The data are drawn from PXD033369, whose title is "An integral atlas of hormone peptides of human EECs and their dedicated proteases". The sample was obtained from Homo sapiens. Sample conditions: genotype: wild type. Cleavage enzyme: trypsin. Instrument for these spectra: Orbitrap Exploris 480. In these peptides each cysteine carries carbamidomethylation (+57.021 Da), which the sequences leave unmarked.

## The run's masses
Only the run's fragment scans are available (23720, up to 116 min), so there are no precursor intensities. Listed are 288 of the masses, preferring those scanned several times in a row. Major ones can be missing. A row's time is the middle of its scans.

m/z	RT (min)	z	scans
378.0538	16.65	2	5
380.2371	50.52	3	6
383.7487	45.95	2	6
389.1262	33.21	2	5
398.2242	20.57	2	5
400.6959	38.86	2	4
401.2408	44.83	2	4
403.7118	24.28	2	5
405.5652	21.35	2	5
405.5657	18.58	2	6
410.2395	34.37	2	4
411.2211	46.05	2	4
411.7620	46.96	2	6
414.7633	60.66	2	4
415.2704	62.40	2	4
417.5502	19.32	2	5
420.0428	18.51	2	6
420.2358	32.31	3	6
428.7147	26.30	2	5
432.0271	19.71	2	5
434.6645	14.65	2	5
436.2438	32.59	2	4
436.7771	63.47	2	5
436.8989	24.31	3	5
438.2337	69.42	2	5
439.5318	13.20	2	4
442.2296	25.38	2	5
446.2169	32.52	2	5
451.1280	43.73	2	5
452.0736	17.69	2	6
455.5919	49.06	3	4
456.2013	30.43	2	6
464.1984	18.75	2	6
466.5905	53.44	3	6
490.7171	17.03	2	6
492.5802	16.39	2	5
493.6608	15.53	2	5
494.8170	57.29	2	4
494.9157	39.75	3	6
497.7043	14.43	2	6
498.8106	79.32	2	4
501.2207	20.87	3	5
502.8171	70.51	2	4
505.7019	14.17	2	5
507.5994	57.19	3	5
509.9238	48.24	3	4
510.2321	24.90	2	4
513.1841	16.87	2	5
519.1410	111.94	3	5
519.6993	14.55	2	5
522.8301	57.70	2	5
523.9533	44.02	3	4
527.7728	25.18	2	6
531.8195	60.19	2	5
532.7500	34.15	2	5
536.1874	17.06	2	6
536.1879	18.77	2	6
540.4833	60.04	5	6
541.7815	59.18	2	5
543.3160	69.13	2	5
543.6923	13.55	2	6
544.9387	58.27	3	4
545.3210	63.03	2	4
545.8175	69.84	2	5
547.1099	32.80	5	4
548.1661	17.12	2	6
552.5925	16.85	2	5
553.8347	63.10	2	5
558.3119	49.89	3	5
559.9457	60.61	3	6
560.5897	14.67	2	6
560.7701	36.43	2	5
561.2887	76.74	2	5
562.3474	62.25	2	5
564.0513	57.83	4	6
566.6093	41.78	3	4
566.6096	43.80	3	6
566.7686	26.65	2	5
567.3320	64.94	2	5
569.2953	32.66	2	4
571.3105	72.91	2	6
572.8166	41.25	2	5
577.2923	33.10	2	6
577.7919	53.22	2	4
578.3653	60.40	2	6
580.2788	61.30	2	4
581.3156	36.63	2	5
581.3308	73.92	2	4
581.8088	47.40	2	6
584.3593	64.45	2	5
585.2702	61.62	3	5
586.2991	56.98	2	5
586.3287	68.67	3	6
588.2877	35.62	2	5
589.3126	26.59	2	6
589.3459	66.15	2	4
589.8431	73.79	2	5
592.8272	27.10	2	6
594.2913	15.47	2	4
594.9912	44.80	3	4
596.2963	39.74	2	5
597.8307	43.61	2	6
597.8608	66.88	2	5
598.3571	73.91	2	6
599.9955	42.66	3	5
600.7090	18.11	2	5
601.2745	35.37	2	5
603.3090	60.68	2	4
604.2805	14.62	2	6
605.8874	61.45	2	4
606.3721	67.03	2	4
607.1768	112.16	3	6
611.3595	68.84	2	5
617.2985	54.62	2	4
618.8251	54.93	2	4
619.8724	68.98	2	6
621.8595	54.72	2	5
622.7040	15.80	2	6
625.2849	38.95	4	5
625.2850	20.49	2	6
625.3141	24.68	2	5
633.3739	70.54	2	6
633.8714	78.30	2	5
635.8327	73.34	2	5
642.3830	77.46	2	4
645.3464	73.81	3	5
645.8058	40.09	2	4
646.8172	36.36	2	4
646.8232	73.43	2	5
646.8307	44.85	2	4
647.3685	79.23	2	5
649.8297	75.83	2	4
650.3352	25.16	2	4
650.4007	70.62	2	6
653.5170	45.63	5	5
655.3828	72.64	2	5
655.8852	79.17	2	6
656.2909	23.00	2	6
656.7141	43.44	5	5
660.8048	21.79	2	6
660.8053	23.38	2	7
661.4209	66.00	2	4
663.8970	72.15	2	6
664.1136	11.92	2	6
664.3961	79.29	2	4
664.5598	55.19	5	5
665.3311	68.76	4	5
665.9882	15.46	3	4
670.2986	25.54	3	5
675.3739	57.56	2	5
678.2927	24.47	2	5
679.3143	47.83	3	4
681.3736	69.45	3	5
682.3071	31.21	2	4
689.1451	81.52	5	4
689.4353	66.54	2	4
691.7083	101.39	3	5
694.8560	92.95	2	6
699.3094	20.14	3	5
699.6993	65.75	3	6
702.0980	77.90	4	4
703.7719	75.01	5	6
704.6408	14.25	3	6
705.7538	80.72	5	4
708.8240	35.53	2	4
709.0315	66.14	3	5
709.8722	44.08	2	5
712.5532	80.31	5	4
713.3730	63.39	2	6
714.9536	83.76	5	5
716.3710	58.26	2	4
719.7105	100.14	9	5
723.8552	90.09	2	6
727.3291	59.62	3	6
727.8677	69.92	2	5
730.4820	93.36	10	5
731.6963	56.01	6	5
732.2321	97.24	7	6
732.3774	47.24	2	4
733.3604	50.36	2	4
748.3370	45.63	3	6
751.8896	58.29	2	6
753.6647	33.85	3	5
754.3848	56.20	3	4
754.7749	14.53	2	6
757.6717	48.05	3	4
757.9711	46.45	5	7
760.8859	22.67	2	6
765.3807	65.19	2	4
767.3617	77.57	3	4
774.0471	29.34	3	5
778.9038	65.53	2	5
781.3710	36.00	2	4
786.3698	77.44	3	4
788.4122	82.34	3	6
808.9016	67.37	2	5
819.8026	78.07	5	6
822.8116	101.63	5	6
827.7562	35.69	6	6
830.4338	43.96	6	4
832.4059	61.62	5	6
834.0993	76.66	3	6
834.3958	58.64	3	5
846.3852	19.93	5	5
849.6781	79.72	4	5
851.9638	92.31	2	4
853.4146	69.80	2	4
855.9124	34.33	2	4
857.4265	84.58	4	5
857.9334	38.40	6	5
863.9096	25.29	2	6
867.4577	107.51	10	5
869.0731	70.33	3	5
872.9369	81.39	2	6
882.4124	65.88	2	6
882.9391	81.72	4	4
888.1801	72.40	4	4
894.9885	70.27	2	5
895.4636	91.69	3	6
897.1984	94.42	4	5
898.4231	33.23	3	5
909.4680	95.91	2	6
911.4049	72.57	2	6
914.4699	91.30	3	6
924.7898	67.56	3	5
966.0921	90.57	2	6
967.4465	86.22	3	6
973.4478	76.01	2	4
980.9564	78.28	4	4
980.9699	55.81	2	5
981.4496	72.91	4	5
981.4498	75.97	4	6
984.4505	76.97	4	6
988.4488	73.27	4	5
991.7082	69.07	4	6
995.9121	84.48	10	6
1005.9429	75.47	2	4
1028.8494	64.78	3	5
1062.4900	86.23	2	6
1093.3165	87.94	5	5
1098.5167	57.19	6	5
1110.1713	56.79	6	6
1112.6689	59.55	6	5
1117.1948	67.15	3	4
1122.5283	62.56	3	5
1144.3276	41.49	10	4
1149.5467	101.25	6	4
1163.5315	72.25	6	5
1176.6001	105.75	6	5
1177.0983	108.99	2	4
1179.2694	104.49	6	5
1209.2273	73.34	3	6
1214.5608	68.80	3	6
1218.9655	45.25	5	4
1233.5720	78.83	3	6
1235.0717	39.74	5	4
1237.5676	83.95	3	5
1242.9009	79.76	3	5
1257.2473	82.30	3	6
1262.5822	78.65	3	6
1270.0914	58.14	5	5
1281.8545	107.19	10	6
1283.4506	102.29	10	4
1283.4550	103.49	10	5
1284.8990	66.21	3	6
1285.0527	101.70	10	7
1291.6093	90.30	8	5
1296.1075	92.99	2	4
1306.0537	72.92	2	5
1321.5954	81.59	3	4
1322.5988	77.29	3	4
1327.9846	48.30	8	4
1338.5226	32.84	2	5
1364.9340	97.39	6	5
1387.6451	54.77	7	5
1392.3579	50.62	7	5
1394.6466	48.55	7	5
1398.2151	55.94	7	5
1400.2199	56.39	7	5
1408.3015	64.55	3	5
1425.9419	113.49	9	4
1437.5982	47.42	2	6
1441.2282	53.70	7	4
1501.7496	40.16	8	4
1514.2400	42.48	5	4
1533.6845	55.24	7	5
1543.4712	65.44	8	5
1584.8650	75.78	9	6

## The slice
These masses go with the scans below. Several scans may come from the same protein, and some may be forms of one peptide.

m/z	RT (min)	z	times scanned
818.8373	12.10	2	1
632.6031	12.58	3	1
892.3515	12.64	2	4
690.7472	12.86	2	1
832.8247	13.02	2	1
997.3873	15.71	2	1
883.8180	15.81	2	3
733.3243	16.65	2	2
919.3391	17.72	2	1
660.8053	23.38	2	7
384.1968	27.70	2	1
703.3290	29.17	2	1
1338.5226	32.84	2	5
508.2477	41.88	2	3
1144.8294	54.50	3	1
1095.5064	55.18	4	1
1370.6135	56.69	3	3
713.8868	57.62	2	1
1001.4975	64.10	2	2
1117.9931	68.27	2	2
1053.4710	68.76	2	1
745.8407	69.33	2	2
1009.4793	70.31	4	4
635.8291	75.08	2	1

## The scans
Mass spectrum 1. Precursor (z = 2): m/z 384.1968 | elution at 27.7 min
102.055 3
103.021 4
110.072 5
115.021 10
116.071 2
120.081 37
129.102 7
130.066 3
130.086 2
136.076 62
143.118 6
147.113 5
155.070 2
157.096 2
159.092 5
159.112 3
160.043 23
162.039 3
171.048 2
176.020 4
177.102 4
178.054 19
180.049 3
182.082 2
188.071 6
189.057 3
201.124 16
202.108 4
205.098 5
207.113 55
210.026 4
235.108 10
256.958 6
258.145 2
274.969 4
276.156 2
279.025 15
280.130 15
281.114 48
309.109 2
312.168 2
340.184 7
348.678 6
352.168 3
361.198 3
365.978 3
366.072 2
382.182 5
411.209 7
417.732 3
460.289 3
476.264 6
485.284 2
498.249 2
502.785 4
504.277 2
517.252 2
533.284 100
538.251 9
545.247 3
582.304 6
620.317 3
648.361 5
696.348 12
Peak identities: y1 116.071; y4 476.264; y5 533.284; y6 696.348; y6^2 348.678; b2 235.108; y3-17 312.168; a2 207.113; internal GF-28 177.102; internal GF 205.098; internal GFR 361.198; immonium F 120.081; immonium Y 136.076
Peptide matches: {"AYGFRGP": 0.80}

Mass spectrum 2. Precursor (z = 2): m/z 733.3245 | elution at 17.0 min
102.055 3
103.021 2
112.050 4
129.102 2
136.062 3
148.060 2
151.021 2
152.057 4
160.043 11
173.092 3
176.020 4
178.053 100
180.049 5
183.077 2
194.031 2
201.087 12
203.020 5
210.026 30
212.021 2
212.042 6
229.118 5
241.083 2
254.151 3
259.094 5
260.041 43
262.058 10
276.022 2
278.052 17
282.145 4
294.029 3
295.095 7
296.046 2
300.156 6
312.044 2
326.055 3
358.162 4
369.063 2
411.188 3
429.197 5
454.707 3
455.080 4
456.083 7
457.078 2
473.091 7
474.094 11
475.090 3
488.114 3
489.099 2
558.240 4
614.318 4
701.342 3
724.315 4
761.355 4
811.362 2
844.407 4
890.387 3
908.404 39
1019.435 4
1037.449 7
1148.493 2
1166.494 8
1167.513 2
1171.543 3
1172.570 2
Peak identities: y1 148.060; y2 295.095; y6 724.315; y7 811.362; y8 908.404; y8^2 454.707; y9 1037.449; y10 1166.494; b2 201.087; b3 300.156; b4 429.197; b5 558.240; b11 1171.543; y8-64 844.407; y8-18 890.387; y9-18 1019.435; y10-18 1148.493; b2-18 183.077; b3-18 282.145; b4-18 411.188; a1 102.055; a2 173.092; internal VEE 358.162; internal PSSKDV 614.318
Peptide matches: {"EAVEEPSSKDVM(ox)E": 0.99}

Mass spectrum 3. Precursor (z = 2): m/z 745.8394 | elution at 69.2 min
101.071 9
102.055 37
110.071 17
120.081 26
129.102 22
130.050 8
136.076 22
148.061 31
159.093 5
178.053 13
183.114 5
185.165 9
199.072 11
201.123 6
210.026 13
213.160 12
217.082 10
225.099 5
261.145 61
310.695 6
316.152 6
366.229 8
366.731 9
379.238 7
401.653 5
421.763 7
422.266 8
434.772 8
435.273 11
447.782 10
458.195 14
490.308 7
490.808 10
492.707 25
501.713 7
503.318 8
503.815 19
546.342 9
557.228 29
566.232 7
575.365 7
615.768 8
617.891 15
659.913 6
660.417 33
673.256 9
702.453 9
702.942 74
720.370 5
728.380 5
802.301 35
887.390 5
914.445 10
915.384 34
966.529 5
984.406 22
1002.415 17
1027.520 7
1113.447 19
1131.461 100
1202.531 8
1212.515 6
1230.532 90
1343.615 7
Peak identities: y1 148.061; y2 261.145; b2 225.099; b6 673.256; b7 802.301; b7^2 401.653; b8 915.384; b8^2 458.195; b9 1002.415; b9^2 501.713; b10 1131.461; b10^2 566.232; b11 1230.532; b11^2 615.768; b12 1343.615; y1-18 130.050; b9-18 984.406; b9-18^2 492.707; b10-18 1113.447; b10-18^2 557.228; b11-18 1212.515; a8 887.390; a11 1202.531; internal LS-18 183.114; internal VL-28 185.165; internal SE-18 199.072; internal LS 201.123; internal VL 213.160; internal SE 217.082; internal SEV 316.152; immonium E 102.055; immonium H 110.071; immonium F 120.081
Peptide matches: {"HSGFEDELSEVLE": 0.99}

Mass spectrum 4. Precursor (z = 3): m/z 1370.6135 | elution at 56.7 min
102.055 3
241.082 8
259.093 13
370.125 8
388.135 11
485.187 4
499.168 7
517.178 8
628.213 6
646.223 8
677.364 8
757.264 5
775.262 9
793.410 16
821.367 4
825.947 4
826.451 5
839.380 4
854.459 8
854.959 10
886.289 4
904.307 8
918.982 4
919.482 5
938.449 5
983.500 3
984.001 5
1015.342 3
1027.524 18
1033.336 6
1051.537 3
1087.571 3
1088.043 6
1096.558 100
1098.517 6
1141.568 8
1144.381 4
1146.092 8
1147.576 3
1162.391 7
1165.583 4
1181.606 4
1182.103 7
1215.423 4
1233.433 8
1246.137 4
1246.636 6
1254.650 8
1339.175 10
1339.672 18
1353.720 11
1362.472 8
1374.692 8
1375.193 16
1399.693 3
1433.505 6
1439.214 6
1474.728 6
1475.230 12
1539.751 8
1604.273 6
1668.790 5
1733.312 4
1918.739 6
Peak identities: y7 793.410; y9 1027.524; y10 1141.568; y11 1254.650; y12 1353.720; y12^2 677.364; y15^2 825.947; y16^2 854.459; y17^2 918.982; y18^2 983.500; y20^2 1096.558; y21^2 1146.092; y22^2 1181.606; y23^2 1246.137; y25^2 1339.175; y26^2 1374.692; y27^2 1439.214; y28^2 1474.728; b2 259.093; b3 388.135; b4 517.178; b5 646.223; b6 775.262; b7 904.307; b9 1162.391; b10 1233.433; b11 1362.472; b12 1433.505; b17 1918.739; y20-17^2 1088.043; b2-18 241.082; b3-18 370.125; b4-18 499.168; b5-18 628.213; b6-18 757.264; b7-18 886.289; b8-18 1015.342; b9-18 1144.381; b10-18 1215.423; a1 102.055; internal PEEE 485.187; y15^2 M+1 826.451; y16^2 M+1 854.959; y17^2 M+1 919.482; y18^2 M+1 984.001; y22^2 M+1 1182.103; y23^2 M+1 1246.636; y25^2 M+1 1339.672; y26^2 M+1 1375.193; y28^2 M+1 1475.230
Peptide matches: {"EEEEEEEEEAEAGEEAVPEEEGPTVVLNPHPSLGYKE": 0.99}

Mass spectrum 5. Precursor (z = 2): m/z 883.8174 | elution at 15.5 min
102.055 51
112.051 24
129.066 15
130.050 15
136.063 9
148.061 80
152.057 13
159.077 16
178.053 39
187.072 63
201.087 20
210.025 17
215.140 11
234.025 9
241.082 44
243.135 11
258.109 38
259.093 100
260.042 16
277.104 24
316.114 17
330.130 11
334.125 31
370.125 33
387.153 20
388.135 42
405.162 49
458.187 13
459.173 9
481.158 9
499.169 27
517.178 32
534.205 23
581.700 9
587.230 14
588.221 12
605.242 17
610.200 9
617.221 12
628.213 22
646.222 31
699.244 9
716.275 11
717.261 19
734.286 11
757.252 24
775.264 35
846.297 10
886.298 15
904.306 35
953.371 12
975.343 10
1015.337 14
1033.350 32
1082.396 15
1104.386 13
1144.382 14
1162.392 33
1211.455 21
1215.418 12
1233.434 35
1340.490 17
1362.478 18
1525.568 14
Against scan 4, this peptide measures about 2343.20 Da lighter. Recurring here: scan 4's b3, b4, b5, b6, b7, b9, b10 and b11.
Peak identities: y1 148.061; y2 277.104; y3 334.125; y4 405.162; y5 534.205; y6 605.242; y7 734.286; b2 259.093; b3 388.135; b4 517.178; b5 646.222; b6 775.264; b7 904.306; b8 1033.350; b9 1162.392; b10 1233.434; b11 1362.478; y1-18 130.050; y3-18 316.114; y4-18 387.153; y6-18 587.230; y7-18 716.275; b2-18 241.082; b3-18 370.125; b4-18 499.169; b5-18 628.213; b6-18 757.252; b7-18 886.298; b8-18 1015.337; b9-18 1144.382; b10-18 1215.418; a1 102.055; internal AG 129.066; internal GE-28 159.077; internal GE 187.072; internal EA 201.087; internal EAG 258.109; internal EEA 330.130; internal EEEA 459.173
Peptide matches: {"EEEEEEEEEAEAGEE": 0.99}

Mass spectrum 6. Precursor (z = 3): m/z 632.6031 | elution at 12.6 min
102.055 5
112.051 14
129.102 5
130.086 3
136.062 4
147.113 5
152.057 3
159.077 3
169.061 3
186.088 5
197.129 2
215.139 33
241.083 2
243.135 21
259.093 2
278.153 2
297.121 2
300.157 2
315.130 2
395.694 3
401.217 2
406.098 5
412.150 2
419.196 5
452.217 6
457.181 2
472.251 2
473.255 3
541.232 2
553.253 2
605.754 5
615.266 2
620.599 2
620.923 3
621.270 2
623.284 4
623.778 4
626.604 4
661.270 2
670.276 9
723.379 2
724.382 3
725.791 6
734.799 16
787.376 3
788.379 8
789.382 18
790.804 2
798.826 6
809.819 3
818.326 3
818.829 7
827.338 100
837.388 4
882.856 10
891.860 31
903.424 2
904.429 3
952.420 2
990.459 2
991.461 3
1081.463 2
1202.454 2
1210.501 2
Peak identities: y1 147.113; y2 278.153; y4 452.217; y7 837.388; y7^2 419.196; y8 952.420; y9 1081.463; y9^2 541.232; y10 1210.501; y10^2 605.754; y11^2 670.276; y12^2 734.799; y13^2 798.826; y14^2 827.338; y15^2 891.860; b2 243.135; b3 300.157; b14^2 809.819; y1-18 129.102; y1-17 130.086; y11-18^2 661.270; y12-18^2 725.791; y14-18^2 818.326; y14-17^2 818.829; y15-18^2 882.856; a2 215.139; precursor-18^3 626.604; internal GQ 186.088; internal EE-18 241.083; internal EE 259.093; internal EGQ-18 297.121; internal EGQ 315.130; immonium E 102.055
Peptide matches: {"LEGQEEEEDNRDSSMK": 0.99}

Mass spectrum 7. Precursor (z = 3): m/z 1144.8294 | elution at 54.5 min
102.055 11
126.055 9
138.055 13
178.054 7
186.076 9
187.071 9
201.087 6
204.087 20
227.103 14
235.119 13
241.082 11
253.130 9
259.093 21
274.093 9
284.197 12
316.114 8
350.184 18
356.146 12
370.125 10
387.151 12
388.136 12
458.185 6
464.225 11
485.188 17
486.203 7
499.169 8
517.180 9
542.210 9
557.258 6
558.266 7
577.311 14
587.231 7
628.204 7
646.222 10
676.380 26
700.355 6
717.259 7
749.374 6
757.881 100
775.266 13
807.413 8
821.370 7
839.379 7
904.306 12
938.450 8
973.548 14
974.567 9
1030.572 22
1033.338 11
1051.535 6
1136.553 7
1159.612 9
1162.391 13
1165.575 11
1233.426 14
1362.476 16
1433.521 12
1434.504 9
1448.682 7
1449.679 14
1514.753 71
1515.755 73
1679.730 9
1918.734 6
Against scan 4, the neutral mass is about 677.35 Da lighter. Shared peaks include that scan's b5, b6, b7, b9, b10, b11, b12 and b17. Shifted by that mass, divided by the ion's charge: that scan's y10 to 464.225 (y4 here), y11 to 577.311 (y5 here), y12 to 676.380 (y6 here), y20^2 to 757.881 (y14^2 here), y21^2 to 807.413 (y15^2 here).
Peak identities: y2 253.130; y3 350.184; y4 464.225; y5 577.311; y6 676.380; y9 973.548; y10 1030.572; y11 1159.612; y14 1514.753; y14^2 757.881; y15^2 807.413; b2 259.093; b3 388.136; b4 517.180; b5 646.222; b6 775.266; b7 904.306; b9 1162.391; b10 1233.426; b11 1362.476; b12 1433.521; b17 1918.734; y2-18 235.119; y13-18^2 700.355; y14-17^2 749.374; b2-18 241.082; b3-18 370.125; b4-18 499.169; a1 102.055; internal GE 187.071; internal EA 201.087; internal PE 227.103; internal GEE 316.114; internal PEE 356.146; internal EAGE 387.151; internal PEEE 485.188; internal PEEEG 542.210; y14 M+1 1515.755
Peptide matches: {"EEEEEEEEEAEAGEEAVPEEEGPTVVLNPHP": 0.99}

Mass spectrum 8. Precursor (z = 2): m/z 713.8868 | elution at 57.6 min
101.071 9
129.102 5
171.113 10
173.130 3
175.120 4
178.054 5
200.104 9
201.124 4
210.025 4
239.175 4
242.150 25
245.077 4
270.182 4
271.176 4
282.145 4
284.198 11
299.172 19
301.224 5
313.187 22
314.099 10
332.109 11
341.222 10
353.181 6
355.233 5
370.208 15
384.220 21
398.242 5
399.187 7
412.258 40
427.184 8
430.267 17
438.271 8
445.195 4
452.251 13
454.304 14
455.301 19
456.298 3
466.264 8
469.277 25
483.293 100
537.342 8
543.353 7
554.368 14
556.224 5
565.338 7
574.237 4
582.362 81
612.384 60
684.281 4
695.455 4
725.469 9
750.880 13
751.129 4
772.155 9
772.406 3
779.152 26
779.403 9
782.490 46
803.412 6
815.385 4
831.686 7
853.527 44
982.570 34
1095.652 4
Peak identities: y1 175.120; y5 612.384; y6 725.469; y7 782.490; y8 853.527; y9 982.570; y10 1095.652; b2 245.077; b3 332.109; b4 445.195; b5 574.237; b8 815.385; b3-18 314.099; b4-18 427.184; b5-18 556.224; b7-18 684.281; internal AGL 242.150; internal PLQV 438.271; immonium Q 101.071
Peptide matches: {"EDSLEAGLPLQVR": 0.99}

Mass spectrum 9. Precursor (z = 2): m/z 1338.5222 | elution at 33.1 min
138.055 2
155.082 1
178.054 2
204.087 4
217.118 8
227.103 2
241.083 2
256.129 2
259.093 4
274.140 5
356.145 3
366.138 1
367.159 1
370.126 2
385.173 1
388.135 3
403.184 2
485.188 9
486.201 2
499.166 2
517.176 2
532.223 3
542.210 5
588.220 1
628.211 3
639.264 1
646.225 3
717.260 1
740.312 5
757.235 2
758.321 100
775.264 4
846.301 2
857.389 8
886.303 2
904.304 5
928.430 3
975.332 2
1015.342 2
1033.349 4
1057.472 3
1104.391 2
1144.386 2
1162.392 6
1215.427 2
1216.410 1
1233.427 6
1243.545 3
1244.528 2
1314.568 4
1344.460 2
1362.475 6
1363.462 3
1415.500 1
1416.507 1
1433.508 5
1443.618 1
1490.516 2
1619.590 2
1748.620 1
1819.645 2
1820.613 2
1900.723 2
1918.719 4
Against scan 7, this peptide measures about 756.44 Da lighter. The peaks in common include scan 7's b5, b6, b7, b9, b10, b11, b12 and b17. Shifted by that mass: that scan's y9 to 217.118 (y2 here), y10 to 274.140 (y3 here), y11 to 403.184 (y4 here), y14 to 758.321 (y7 here).
Peak identities: y2 217.118; y3 274.140; y4 403.184; y5 532.223; y7 758.321; y8 857.389; y9 928.430; y10 1057.472; y12 1243.545; y13 1314.568; y14 1443.618; b2 259.093; b3 388.135; b4 517.176; b5 646.225; b6 775.264; b7 904.304; b8 1033.349; b9 1162.392; b10 1233.427; b11 1362.475; b12 1433.508; b13 1490.516; b14 1619.590; b15 1748.620; b16 1819.645; b17 1918.719; y3-18 256.129; y4-18 385.173; y7-18 740.312; b2-18 241.083; b3-18 370.126; b4-18 499.166; b5-18 628.211; b7-18 886.303; b8-18 1015.342; b9-18 1144.386; b10-18 1215.427; b11-18 1344.460; b12-18 1415.500; b17-18 1900.723; internal GP 155.082; internal PE 227.103; internal PEE 356.145; internal PEEE 485.188; internal PEEEG 542.210; internal PEEEGP 639.264; b12-18 M+1 1416.507
Peptide matches: {"EEEEEEEEEAEAGEEAVPEEEGPT": 0.99}

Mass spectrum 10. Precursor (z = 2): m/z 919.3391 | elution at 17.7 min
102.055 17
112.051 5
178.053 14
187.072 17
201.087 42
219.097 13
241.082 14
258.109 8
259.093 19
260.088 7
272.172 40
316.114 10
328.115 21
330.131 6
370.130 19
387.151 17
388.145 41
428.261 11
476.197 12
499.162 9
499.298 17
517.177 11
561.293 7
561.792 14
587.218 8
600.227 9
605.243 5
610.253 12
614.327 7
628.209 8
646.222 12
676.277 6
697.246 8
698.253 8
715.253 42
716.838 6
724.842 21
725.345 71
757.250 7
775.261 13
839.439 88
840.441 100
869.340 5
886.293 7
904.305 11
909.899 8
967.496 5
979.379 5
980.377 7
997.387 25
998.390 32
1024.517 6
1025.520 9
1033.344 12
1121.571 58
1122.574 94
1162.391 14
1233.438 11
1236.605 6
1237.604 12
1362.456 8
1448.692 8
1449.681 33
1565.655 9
Against scan 5, the neutral mass is about 71.04 Da heavier. Recurring here: scan 5's b4, b5, b6, b7, b8, b9, b10 and b11. Moved by the same mass: scan 5's y1 to 219.097 (y2 here), y4 to 476.197 (y5 here), y5 to 605.243 (y6 here), y6 to 676.277 (y7 here).
Peak identities: y2 219.097; y5 476.197; y6 605.243; y7 676.277; b2 259.093; b4 517.177; b5 646.222; b6 775.261; b7 904.305; b8 1033.344; b9 1162.391; b10 1233.438; b11 1362.456; y2-18 201.087; y3-18 330.131; y4-18 387.151; b2-18 241.082; b3-18 370.130; b4-18 499.162; b5-18 628.209; b6-18 757.250; b7-18 886.293; a1 102.055; internal EAG 258.109; internal GEE 316.114
Peptide matches: {"EEEEEEEEEAEAGEEA": 0.99}

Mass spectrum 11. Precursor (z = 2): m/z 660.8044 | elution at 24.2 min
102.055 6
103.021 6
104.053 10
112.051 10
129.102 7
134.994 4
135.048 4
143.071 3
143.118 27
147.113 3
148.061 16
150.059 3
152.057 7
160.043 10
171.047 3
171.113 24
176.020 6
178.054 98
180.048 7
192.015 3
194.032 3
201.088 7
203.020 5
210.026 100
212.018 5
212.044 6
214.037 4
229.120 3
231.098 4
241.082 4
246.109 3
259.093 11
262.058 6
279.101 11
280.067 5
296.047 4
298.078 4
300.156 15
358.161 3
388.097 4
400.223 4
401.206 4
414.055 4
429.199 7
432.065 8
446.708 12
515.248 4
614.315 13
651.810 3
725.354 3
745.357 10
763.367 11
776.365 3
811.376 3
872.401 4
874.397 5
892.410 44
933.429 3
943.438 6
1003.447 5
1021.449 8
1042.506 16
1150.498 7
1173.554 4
Relative to scan 2, this peptide measures about 145.04 Da lighter. The peaks in common include that scan's b2, b3 and b4. Moved by the same mass: that scan's y2 to 150.059 (y1 here), y8 to 763.367 (y7 here), y9 to 892.410 (y8 here), y10 to 1021.449 (y9 here).
Peak identities: y1 150.059; y7 763.367; y8 892.410; y8^2 446.708; y9 1021.449; b2 201.088; b3 300.156; b4 429.199; y7-18 745.357; y8-18 874.397; y9-18 1003.447; y11-18 1173.554; a1 102.055; a4 401.206; internal VEE 358.161; internal PSSKD 515.248; internal PSSKDV 614.315; immonium M 104.053
Peptide matches: {"EAVEEPSSKDVM": 0.75}

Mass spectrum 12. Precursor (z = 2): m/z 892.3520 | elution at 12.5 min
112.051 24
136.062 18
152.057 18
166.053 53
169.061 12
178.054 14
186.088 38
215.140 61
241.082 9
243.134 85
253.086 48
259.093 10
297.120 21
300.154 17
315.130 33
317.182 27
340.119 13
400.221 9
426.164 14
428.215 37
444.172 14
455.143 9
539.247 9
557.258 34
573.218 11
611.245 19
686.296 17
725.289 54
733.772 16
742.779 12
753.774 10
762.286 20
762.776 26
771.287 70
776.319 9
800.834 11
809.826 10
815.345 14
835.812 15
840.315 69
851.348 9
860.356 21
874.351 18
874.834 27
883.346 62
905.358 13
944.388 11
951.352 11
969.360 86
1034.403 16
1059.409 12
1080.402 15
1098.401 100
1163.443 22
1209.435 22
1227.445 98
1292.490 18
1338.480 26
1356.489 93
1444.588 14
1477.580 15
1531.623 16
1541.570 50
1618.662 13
Relative to scan 6, this peptide measures about 112.10 Da lighter. The peaks in common include that scan's b2, b3 and b14^2. Moved by the same mass: that scan's y2 to 166.053 (y1 here), y4 to 340.119 (y3 here), y7 to 725.289 (y6 here), y8 to 840.315 (y7 here), y9 to 969.360 (y8 here).
Peak identities: y1 166.053; y2 253.086; y3 340.119; y4 455.143; y5 611.245; y6 725.289; y7 840.315; y8 969.360; y9 1098.401; y10 1227.445; y11 1356.489; y12^2 742.779; y13 1541.570; y13^2 771.287; y14^2 835.812; b2 243.134; b3 300.154; b4 428.215; b5 557.258; b6 686.296; b7 815.345; b8 944.388; b9 1059.409; b12 1444.588; b13 1531.623; b14 1618.662; b14^2 809.826; y7-64 776.319; y8-64 905.358; y8-18 951.352; y9-64 1034.403; y9-18 1080.402; y10-64 1163.443; y10-18 1209.435; y11-64 1292.490; y11-18 1338.480; y12-18^2 733.772; y13-18^2 762.286; y13-17^2 762.776; b5-18 539.247; b14-18^2 800.834; a2 215.140; a4 400.221; precursor-64^2 860.356; precursor-18^2 883.346; internal GQ 186.088; internal EE-18 241.082; internal EE 259.093; internal EGQ-18 297.120; internal EGQ 315.130; internal EGQE 444.172
Peptide matches: {"LEGQEEEEDNRDSSM(ox)": 0.99}

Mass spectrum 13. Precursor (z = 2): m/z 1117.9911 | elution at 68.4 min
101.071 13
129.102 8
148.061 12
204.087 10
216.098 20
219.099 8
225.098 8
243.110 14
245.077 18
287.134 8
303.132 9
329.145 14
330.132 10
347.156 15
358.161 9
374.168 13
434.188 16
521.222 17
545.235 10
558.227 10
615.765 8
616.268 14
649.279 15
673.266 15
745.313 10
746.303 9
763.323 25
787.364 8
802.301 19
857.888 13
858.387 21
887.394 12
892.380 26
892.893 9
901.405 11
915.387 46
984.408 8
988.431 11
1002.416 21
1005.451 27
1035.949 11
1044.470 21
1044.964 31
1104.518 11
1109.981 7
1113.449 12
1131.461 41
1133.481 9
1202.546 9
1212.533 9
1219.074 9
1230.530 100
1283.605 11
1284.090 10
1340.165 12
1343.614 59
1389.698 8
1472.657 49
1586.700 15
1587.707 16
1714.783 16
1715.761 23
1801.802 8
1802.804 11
Against scan 3, the neutral mass is about 744.30 Da heavier. Recurring here: that scan's b7, b8, b9, b10, b11, b11^2, b12 and y1. Moved by the same mass: that scan's y2 to 1005.451 (y9 here).
Peak identities: y1 148.061; y2 219.099; y3 347.156; y4 434.188; y5 521.222; y6 649.279; y7 763.323; y9 1005.451; y10 1104.518; b2 225.098; b5 558.227; b6 673.266; b7 802.301; b8 915.387; b9 1002.416; b10 1131.461; b11 1230.530; b11^2 615.765; b12 1343.614; b13 1472.657; b14 1586.700; b15^2 857.888; b16 1801.802; b16^2 901.405; b19^2 1044.470; y3-18 329.145; y3-17 330.132; y7-18 745.313; y7-17 746.303; y9-17 988.431; b9-18 984.408; b10-18 1113.449; b16-17^2 892.893; b19-17^2 1035.949; a8 887.394; internal QS 216.098; internal NQ 243.110; internal ED 245.077; internal SQA 287.134; internal QSS 303.132; internal DEL 358.161; internal SSQA 374.168; immonium Q 101.071; b15^2 M+1 858.387; b19^2 M+1 1044.964; b14 M+1 1587.707; b16 M+1 1802.804
Peptide matches: {"HSGFEDELSEVLENQSSQAE": 0.99}

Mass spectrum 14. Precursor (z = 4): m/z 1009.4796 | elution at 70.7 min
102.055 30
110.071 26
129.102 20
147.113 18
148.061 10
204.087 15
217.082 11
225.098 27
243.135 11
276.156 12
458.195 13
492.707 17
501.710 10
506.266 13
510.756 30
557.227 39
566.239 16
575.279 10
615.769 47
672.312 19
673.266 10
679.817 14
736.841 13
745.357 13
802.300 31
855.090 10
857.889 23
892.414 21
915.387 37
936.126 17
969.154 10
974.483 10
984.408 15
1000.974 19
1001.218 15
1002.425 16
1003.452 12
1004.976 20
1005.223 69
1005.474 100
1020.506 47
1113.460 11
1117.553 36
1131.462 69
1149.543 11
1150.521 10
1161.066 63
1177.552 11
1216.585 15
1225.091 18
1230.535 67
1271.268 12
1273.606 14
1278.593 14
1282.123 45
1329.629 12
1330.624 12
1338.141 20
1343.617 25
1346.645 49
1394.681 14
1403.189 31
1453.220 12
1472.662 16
Compared with scan 13, the neutral mass is about 1799.92 Da heavier. Shared peaks include that scan's b8, b9, b10, b11, b11^2, b12, b13 and b15^2.
Peak identities: y1 147.113; y2 276.156; y4 506.266; y9 1020.506; y9^2 510.756; y10 1149.543; y10^2 575.279; y11 1278.593; y17^2 974.483; y20^2 1117.553; y20^3 745.357; y21^2 1161.066; y22^2 1225.091; y23^2 1282.123; y23^3 855.090; y24^2 1346.645; y25^2 1403.189; b2 225.098; b6 673.266; b7 802.300; b8 915.387; b8^2 458.195; b9 1002.425; b9^2 501.710; b10 1131.462; b10^2 566.239; b11 1230.535; b11^2 615.769; b12 1343.617; b12^2 672.312; b13 1472.662; b13^2 736.841; b15^2 857.889; b24^2 1329.629; y1-18 129.102; y22-17^2 1216.585; y23-17^2 1273.606; y24-17^2 1338.141; y25-17^2 1394.681; b9-18 984.408; b9-18^2 492.707; b10-18 1113.460; b10-18^2 557.227; precursor-18^4 1004.976; precursor-17^4 1005.223; internal SE 217.082; internal EL 243.135; immonium E 102.055; immonium H 110.071; precursor-17^4 M+1 1005.474
Peptide matches: {"HSGFEDELSEVLENQSSQAELKEAVEEPSSKDVMEK": 0.99}

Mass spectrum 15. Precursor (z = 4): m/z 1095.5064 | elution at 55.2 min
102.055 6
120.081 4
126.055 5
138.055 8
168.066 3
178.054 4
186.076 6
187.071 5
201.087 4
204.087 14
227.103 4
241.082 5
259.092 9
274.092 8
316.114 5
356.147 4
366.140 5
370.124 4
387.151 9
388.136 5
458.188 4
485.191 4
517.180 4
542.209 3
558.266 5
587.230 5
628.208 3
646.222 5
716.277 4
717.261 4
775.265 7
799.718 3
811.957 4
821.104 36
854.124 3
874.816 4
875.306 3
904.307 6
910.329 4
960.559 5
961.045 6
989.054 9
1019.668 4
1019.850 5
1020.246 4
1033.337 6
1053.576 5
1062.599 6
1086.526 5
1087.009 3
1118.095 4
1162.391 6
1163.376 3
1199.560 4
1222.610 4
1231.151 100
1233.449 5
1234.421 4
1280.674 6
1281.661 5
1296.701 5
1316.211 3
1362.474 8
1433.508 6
Compared with scan 4, this peptide measures about 269.18 Da heavier. The peaks in common include scan 4's b4, b5, b6, b7, b9, b10, b11 and b12. Moved by the same mass, divided by the ion's charge: that scan's y7 to 1062.599 (y9 here), y9 to 1296.701 (y11 here), y12^2 to 811.957 (y14^2 here), y16^2 to 989.054 (y18^2 here), y17^2 to 1053.576 (y19^2 here).
Peak identities: y9 1062.599; y11 1296.701; y14^2 811.957; y18^2 989.054; y19^2 1053.576; y20^2 1118.095; y22^2 1231.151; y22^3 821.104; y23^2 1280.674; y23^3 854.124; y24^2 1316.211; b2 259.092; b3 388.136; b4 517.180; b5 646.222; b6 775.265; b7 904.307; b8 1033.337; b9 1162.391; b10 1233.449; b11 1362.474; b12 1433.508; b2-18 241.082; b3-18 370.124; b5-18 628.208; a1 102.055; internal GE 187.071; internal EA 201.087; internal PE 227.103; internal GEE 316.114; internal PEE 356.147; internal EAGE 387.151; internal PEEE 485.191; internal PEEEG 542.209
Peptide matches: {"EEEEEEEEEAEAGEEAVPEEEGPTVVLNPHPSLGYKEIR": 0.99}

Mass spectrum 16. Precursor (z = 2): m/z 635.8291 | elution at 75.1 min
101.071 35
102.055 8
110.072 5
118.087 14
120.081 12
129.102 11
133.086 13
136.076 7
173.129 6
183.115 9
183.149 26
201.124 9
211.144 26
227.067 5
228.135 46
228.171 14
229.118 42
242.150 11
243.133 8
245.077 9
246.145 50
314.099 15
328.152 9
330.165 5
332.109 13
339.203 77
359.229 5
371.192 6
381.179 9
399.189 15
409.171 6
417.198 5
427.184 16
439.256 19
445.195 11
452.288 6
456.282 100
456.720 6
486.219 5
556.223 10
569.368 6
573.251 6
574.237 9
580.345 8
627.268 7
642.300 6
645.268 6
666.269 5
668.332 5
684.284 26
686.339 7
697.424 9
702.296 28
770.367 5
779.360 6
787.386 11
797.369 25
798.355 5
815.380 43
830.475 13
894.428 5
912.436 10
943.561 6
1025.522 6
Relative to scan 8, the neutral mass is about 156.12 Da lighter. Shared peaks include scan 8's b2, b3, b4, b5 and b8. Moved by the same mass: that scan's y6 to 569.368 (y5 here), y8 to 697.424 (y7 here).
Peak identities: y1 118.087; y2 246.145; y3 359.229; y4 456.282; y5 569.368; y7 697.424; b2 245.077; b3 332.109; b4 445.195; b5 574.237; b6 645.268; b7 702.296; b8 815.380; b9 912.436; b10 1025.522; y2-18 228.135; y2-17 229.118; y4-17 439.256; b2-18 227.067; b3-18 314.099; b4-18 427.184; b5-18 556.223; b6-18 627.268; b7-18 684.284; b8-18 797.369; b9-18 894.428; a1 102.055; a4 417.198; a8 787.386; internal SL-28 173.129; internal SL-18 183.115; internal LP-28 183.149; internal SL 201.124; internal LP 211.144; internal LQ 242.150; internal LE 243.133; internal SLE 330.165; internal PLQ 339.203; internal LEAG 371.192; internal LPLQ 452.288; immonium Q 101.071
Peptide matches: {"EDSLEAGLPLQV": 0.99}

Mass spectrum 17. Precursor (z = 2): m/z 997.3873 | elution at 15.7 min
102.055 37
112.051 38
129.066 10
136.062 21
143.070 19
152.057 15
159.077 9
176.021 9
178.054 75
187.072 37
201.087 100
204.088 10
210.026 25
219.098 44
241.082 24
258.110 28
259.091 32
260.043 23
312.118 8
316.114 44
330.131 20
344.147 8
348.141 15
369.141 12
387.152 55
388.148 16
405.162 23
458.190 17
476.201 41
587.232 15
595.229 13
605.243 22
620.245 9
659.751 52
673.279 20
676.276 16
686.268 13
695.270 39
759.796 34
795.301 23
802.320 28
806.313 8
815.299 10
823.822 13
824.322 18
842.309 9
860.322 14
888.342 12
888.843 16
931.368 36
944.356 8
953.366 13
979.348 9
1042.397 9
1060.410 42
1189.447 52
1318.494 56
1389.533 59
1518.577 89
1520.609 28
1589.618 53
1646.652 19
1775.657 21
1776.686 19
Relative to scan 10, the neutral mass is about 156.10 Da heavier. Shared peaks include that scan's y2, y5, y6 and y7. Moved by the same mass: scan 10's b4 to 673.279 (b5 here), b5 to 802.320 (b6 here), b6 to 931.368 (b7 here), b7 to 1060.410 (b8 here), b8 to 1189.447 (b9 here).
Peak identities: y2 219.098; y3 348.141; y4 405.162; y5 476.201; y6 605.243; y7 676.276; b5 673.279; b6 802.320; b7 931.368; b8 1060.410; b9 1189.447; b9^2 595.229; b10 1318.494; b10^2 659.751; b11 1389.533; b11^2 695.270; b12 1518.577; b12^2 759.796; b13 1589.618; b14^2 823.822; b15^2 888.342; y2-18 201.087; y3-18 330.131; y4-18 387.152; y5-18 458.190; y6-18 587.232; b8-18 1042.397; b11-18^2 686.268; b14-17^2 815.299; b16-17^2 944.356; internal AG 129.066; internal GE-28 159.077; internal GE 187.072; internal EE-18 241.082; internal EAG 258.110; internal EE 259.091; internal GEE 316.114; immonium E 102.055; b14^2 M+1 824.322; b15^2 M+1 888.843
Peptide matches: {"REEEEEEEEEAEAGEEA": 0.99}

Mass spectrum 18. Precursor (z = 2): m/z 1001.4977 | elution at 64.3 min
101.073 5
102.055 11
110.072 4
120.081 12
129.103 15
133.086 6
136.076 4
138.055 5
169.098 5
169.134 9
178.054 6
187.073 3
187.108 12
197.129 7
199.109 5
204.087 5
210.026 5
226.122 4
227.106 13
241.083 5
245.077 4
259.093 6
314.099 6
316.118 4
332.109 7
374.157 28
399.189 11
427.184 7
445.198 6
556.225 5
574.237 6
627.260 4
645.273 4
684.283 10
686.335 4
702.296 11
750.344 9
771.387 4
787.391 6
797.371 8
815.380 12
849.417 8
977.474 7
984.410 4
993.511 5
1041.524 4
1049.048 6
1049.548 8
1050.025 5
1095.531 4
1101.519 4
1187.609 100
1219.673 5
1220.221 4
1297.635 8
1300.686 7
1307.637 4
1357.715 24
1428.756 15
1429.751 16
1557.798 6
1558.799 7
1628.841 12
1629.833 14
Compared with scan 8, the neutral mass is about 575.22 Da heavier. The peaks in common include that scan's b2, b3, b4, b5 and b8. Moved by the same mass: scan 8's y1 to 750.344 (y6 here), y5 to 1187.609 (y10 here), y6 to 1300.686 (y11 here), y7 to 1357.715 (y12 here), y8 to 1428.756 (y13 here).
Peak identities: y3 374.157; y6 750.344; y7 849.417; y8 977.474; y10 1187.609; y11 1300.686; y12 1357.715; y13 1428.756; y14 1557.798; b2 245.077; b3 332.109; b4 445.198; b5 574.237; b6 645.273; b7 702.296; b8 815.380; b15 1628.841; y2-18 259.093; b3-18 314.099; b4-18 427.184; b5-18 556.225; b6-18 627.260; b7-18 684.283; b8-18 797.371; a1 102.055; a8 787.391; immonium Q 101.073; immonium Y 136.076; y13 M+1 1429.751; y14 M+1 1558.799; b15 M+1 1629.833
Peptide matches: {"EDSLEAGLPLQVRGYPEE": 0.99}

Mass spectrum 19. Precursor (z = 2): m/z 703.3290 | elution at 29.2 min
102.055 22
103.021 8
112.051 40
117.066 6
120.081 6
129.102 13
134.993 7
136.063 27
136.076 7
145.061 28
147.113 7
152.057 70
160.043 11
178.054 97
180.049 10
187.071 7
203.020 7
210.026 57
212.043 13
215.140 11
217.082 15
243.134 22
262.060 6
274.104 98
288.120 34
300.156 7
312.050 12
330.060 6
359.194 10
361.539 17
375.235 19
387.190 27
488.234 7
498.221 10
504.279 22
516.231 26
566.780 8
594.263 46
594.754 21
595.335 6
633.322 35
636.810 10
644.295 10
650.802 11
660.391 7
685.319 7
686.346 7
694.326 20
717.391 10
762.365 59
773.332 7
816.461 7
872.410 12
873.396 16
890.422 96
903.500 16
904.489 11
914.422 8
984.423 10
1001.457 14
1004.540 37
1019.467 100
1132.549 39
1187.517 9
Peak identities: y3 375.235; y4 504.279; y5 633.322; y6 762.365; y7 890.422; y8 1019.467; y9 1132.549; y9^2 566.780; b2 145.061; b3 274.104; b4 387.190; b5 516.231; b6 644.295; b7 773.332; b10 1187.517; b10^2 594.263; b11^2 650.802; y7-18 872.410; y7-17 873.396; y8-18 1001.457; b5-18 498.221; a2 117.066; a4 359.194; a5 488.234; precursor-18^2 694.326; internal GE 187.071; internal EL-28 215.140; internal EL 243.134; internal GEL 300.156; immonium E 102.055
Peptide matches: {"SGELEQEEERLS": 0.99}

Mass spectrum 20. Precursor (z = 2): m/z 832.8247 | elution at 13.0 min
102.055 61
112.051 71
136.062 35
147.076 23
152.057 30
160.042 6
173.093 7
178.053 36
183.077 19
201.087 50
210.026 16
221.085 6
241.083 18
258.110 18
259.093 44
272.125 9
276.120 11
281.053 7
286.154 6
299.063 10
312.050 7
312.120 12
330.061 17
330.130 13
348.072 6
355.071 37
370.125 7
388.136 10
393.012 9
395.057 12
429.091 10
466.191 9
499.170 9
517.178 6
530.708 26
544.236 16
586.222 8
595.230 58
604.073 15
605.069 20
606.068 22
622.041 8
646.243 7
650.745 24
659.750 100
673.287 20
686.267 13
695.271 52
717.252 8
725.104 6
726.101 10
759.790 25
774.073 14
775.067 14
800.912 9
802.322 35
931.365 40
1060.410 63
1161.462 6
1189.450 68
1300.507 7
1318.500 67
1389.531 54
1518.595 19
Relative to scan 17, the neutral mass is about 329.13 Da lighter. The peaks in common include that scan's b8, b9, b9^2, b10, b10^2, b11, b11^2 and b12^2. Moved by the same mass: scan 17's y5 to 147.076 (y2 here), y6 to 276.120 (y3 here).
Peak identities: y2 147.076; y3 276.120; b2 286.154; b4 544.236; b5 673.287; b6 802.322; b7 931.365; b7^2 466.191; b8 1060.410; b8^2 530.708; b9 1189.450; b9^2 595.230; b10 1318.500; b10^2 659.750; b11 1389.531; b11^2 695.271; b12^2 759.790; y3-18 258.110; b9-18^2 586.222; b10-18^2 650.745; b11-18^2 686.267; a9 1161.462; internal EA-28 173.093; internal EA-18 183.077; internal EA 201.087; internal EE-18 241.083; internal EE 259.093; internal AEA 272.125; internal EEA-18 312.120; internal EEA 330.130; internal EEE-18 370.125; internal EEE 388.136; internal EEEE 517.178; immonium E 102.055
Peptide matches: {"REEEEEEEEEAEAG": 0.99}

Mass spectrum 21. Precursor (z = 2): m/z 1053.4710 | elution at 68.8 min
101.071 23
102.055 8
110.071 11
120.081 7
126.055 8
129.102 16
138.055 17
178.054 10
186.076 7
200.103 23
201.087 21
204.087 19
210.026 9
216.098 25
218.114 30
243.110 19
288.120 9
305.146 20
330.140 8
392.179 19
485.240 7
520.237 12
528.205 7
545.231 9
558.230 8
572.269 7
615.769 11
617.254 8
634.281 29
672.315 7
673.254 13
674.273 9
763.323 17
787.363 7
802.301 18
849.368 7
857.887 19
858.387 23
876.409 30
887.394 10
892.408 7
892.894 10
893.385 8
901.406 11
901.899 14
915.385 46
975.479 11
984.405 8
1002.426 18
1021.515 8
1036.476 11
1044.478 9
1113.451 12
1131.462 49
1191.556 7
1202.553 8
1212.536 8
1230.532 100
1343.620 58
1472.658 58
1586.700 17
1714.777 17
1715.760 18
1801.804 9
Relative to scan 13, the neutral mass is about 129.04 Da lighter. Shared peaks include scan 13's b11, b11^2, b12, b13, b14, b15^2, b16 and b16^2. Shifted by that mass: scan 13's y3 to 218.114 (y2 here), y4 to 305.146 (y3 here), y5 to 392.179 (y4 here), y6 to 520.237 (y5 here), y7 to 634.281 (y6 here).
Peak identities: y2 218.114; y3 305.146; y4 392.179; y5 520.237; y6 634.281; y7 763.323; y8 876.409; y9 975.479; y11 1191.556; b5 558.230; b6 673.254; b7 802.301; b8 915.385; b9 1002.426; b10 1131.462; b11 1230.532; b11^2 615.769; b12 1343.620; b12^2 672.315; b13 1472.658; b14 1586.700; b15 1714.777; b15^2 857.887; b16 1801.804; b16^2 901.406; y2-18 200.103; y2-17 201.087; y3-17 288.120; y6-17 617.254; b9-18 984.405; b10-18 1113.451; b15-17^2 849.368; b16-17^2 892.894; a8 887.394; internal QS 216.098; internal NQ 243.110; internal NQS 330.140; internal LENQ 485.240; immonium Q 101.071; immonium E 102.055; immonium H 110.071; immonium F 120.081; b15^2 M+1 858.387
Peptide matches: {"HSGFEDELSEVLENQSSQA": 0.99}

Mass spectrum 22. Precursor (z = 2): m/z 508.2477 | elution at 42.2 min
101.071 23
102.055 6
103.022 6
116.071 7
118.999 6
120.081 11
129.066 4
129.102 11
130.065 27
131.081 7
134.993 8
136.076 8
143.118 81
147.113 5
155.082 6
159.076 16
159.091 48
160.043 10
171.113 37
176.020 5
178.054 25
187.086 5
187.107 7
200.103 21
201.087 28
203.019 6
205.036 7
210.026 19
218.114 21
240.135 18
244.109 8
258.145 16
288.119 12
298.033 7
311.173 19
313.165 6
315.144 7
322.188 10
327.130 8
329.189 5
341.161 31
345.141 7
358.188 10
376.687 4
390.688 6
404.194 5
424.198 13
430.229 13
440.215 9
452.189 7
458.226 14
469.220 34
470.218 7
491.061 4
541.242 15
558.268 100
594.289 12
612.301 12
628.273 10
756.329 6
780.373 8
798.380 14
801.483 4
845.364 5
Peak identities: y2 218.114; y3 404.194; y5 558.268; b2 171.113; b3 258.145; b5 458.226; b7 612.301; b8 798.380; y2-18 200.103; y2-17 201.087; y5-17 541.242; b3-18 240.135; b4-18 311.173; b5-18 440.215; b7-18 594.289; b8-18 780.373; a2 143.118; a5 430.229; internal SA-28 131.081; internal PG 155.082; internal SA 159.076; internal GW 244.109; internal SAE 288.119; internal WQ 315.144; internal PGW 341.161; internal PGWQ 469.220; immonium Q 101.071; immonium E 102.055; immonium W 159.091
Peptide matches: {"GLSAEPGWQA": 0.99}

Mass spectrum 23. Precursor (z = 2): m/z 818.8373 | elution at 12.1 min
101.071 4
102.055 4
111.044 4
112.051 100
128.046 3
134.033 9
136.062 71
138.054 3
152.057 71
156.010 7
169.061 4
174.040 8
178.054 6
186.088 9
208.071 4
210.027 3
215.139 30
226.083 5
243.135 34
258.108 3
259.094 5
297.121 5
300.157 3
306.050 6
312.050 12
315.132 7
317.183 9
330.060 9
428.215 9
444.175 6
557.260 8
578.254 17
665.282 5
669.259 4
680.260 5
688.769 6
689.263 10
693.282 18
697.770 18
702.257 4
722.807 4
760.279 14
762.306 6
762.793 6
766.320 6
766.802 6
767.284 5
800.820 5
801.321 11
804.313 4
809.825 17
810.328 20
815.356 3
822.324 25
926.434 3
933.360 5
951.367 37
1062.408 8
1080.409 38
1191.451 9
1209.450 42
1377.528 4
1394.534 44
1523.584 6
Relative to scan 6, the neutral mass is about 259.13 Da lighter. Shared peaks include that scan's b2 and b3. Moved by the same mass, divided by the ion's charge: that scan's y7 to 578.254 (y5 here), y8 to 693.282 (y6 here), y9 to 822.324 (y7 here), y10 to 951.367 (y8 here), y13^2 to 669.259 (y11^2 here).
Peak identities: y5 578.254; y6 693.282; y7 822.324; y8 951.367; y9 1080.409; y10 1209.450; y11^2 669.259; y12 1394.534; y12^2 697.770; y13 1523.584; b2 243.135; b3 300.157; b4 428.215; b5 557.260; b11^2 665.282; y7-18 804.313; y8-18 933.360; y9-18 1062.408; y10-18 1191.451; y12-18^2 688.769; y12-17^2 689.263; a2 215.139; precursor-18^2 809.825; precursor-17^2 810.328; internal GQ 186.088; internal QE 258.108; internal EE 259.094; internal EGQ-18 297.121; internal EGQ 315.132; internal EGQE 444.175; immonium Q 101.071; immonium E 102.055
Peptide matches: {"LEGQEEEEDNRDSS": 0.99}

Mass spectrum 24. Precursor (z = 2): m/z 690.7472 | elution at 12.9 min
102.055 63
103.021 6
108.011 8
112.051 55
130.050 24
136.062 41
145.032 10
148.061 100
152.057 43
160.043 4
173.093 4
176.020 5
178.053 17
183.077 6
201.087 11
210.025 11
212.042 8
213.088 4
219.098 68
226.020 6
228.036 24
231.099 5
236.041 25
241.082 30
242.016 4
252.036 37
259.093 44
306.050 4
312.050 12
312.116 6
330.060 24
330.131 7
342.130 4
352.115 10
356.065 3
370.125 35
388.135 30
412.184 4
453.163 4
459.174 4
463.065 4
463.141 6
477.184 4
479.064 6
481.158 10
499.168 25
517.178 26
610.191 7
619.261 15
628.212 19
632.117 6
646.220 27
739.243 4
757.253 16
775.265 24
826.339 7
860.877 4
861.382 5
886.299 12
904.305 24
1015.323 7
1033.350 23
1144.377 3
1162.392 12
Compared with scan 5, the neutral mass is about 386.14 Da lighter. Shared peaks include that scan's b3, b4, b5, b6, b7, b8, b9 and y1. Shifted by that mass: that scan's y6 to 219.098 (y2 here).
Peak identities: y1 148.061; y2 219.098; y4 477.184; b2 259.093; b3 388.135; b4 517.178; b5 646.220; b6 775.265; b7 904.305; b8 1033.350; b9 1162.392; y1-18 130.050; y2-18 201.087; y3-18 330.131; y4-18 459.174; b2-18 241.082; b3-18 370.125; b4-18 499.168; b5-18 628.212; b6-18 757.253; b7-18 886.299; b9-18 1144.377; a1 102.055; a2 231.099
Peptide matches: {"EEEEEEEEEAE": 0.99}

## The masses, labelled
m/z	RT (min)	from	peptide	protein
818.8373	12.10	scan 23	LEGQEEEEDNRDSS	CHGA
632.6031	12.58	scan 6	LEGQEEEEDNRDSSMK	CHGA
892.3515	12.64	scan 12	LEGQEEEEDNRDSSM(ox)	CHGA
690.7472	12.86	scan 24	EEEEEEEEEAE	CHGA (or a close relative)
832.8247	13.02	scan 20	REEEEEEEEEAEAG	CHGA
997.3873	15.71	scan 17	REEEEEEEEEAEAGEEA	CHGA
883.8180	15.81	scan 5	EEEEEEEEEAEAGEE	CHGA
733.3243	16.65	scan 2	EAVEEPSSKDVM(ox)E	CHGA
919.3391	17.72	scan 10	EEEEEEEEEAEAGEEA	CHGA
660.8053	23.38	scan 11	EAVEEPSSKDVM (uncertain)	CHGA, if the peptide is right
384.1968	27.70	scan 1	AYGFRGP (uncertain)	CHGA, if the peptide is right
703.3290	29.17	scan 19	SGELEQEEERLS	CHGA
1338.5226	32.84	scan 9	EEEEEEEEEAEAGEEAVPEEEGPT	CHGA
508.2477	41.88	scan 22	GLSAEPGWQA	CHGA
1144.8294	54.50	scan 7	EEEEEEEEEAEAGEEAVPEEEGPTVVLNPHP	CHGA
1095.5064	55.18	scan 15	EEEEEEEEEAEAGEEAVPEEEGPTVVLNPHPSLGYKEIR	CHGA
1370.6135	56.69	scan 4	EEEEEEEEEAEAGEEAVPEEEGPTVVLNPHPSLGYKE	CHGA
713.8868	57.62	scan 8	EDSLEAGLPLQVR	CHGA
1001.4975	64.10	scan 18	EDSLEAGLPLQVRGYPEE	CHGA
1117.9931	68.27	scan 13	HSGFEDELSEVLENQSSQAE	CHGA
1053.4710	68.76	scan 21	HSGFEDELSEVLENQSSQA	CHGA
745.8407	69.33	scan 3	HSGFEDELSEVLE	CHGA
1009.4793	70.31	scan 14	HSGFEDELSEVLENQSSQAELKEAVEEPSSKDVMEK	CHGA
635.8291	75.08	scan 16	EDSLEAGLPLQV	CHGA

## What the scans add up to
- Scans 2, 3, 4, 5, 6, 7, 8, 9, 10, 12, 13, 14, 15, 16, 17, 18, 19, 20, 21, 22, 23 and 24: 22 peptides of Chromogranin-A (CHGA, P10645). These scans cover residues 97-132, 216-225, 227-266, 322-333, 358-373 and 400-417 of its 457 residues. 1 of the peptides could also come from a close relative. Scans 1 and 11 may belong here too.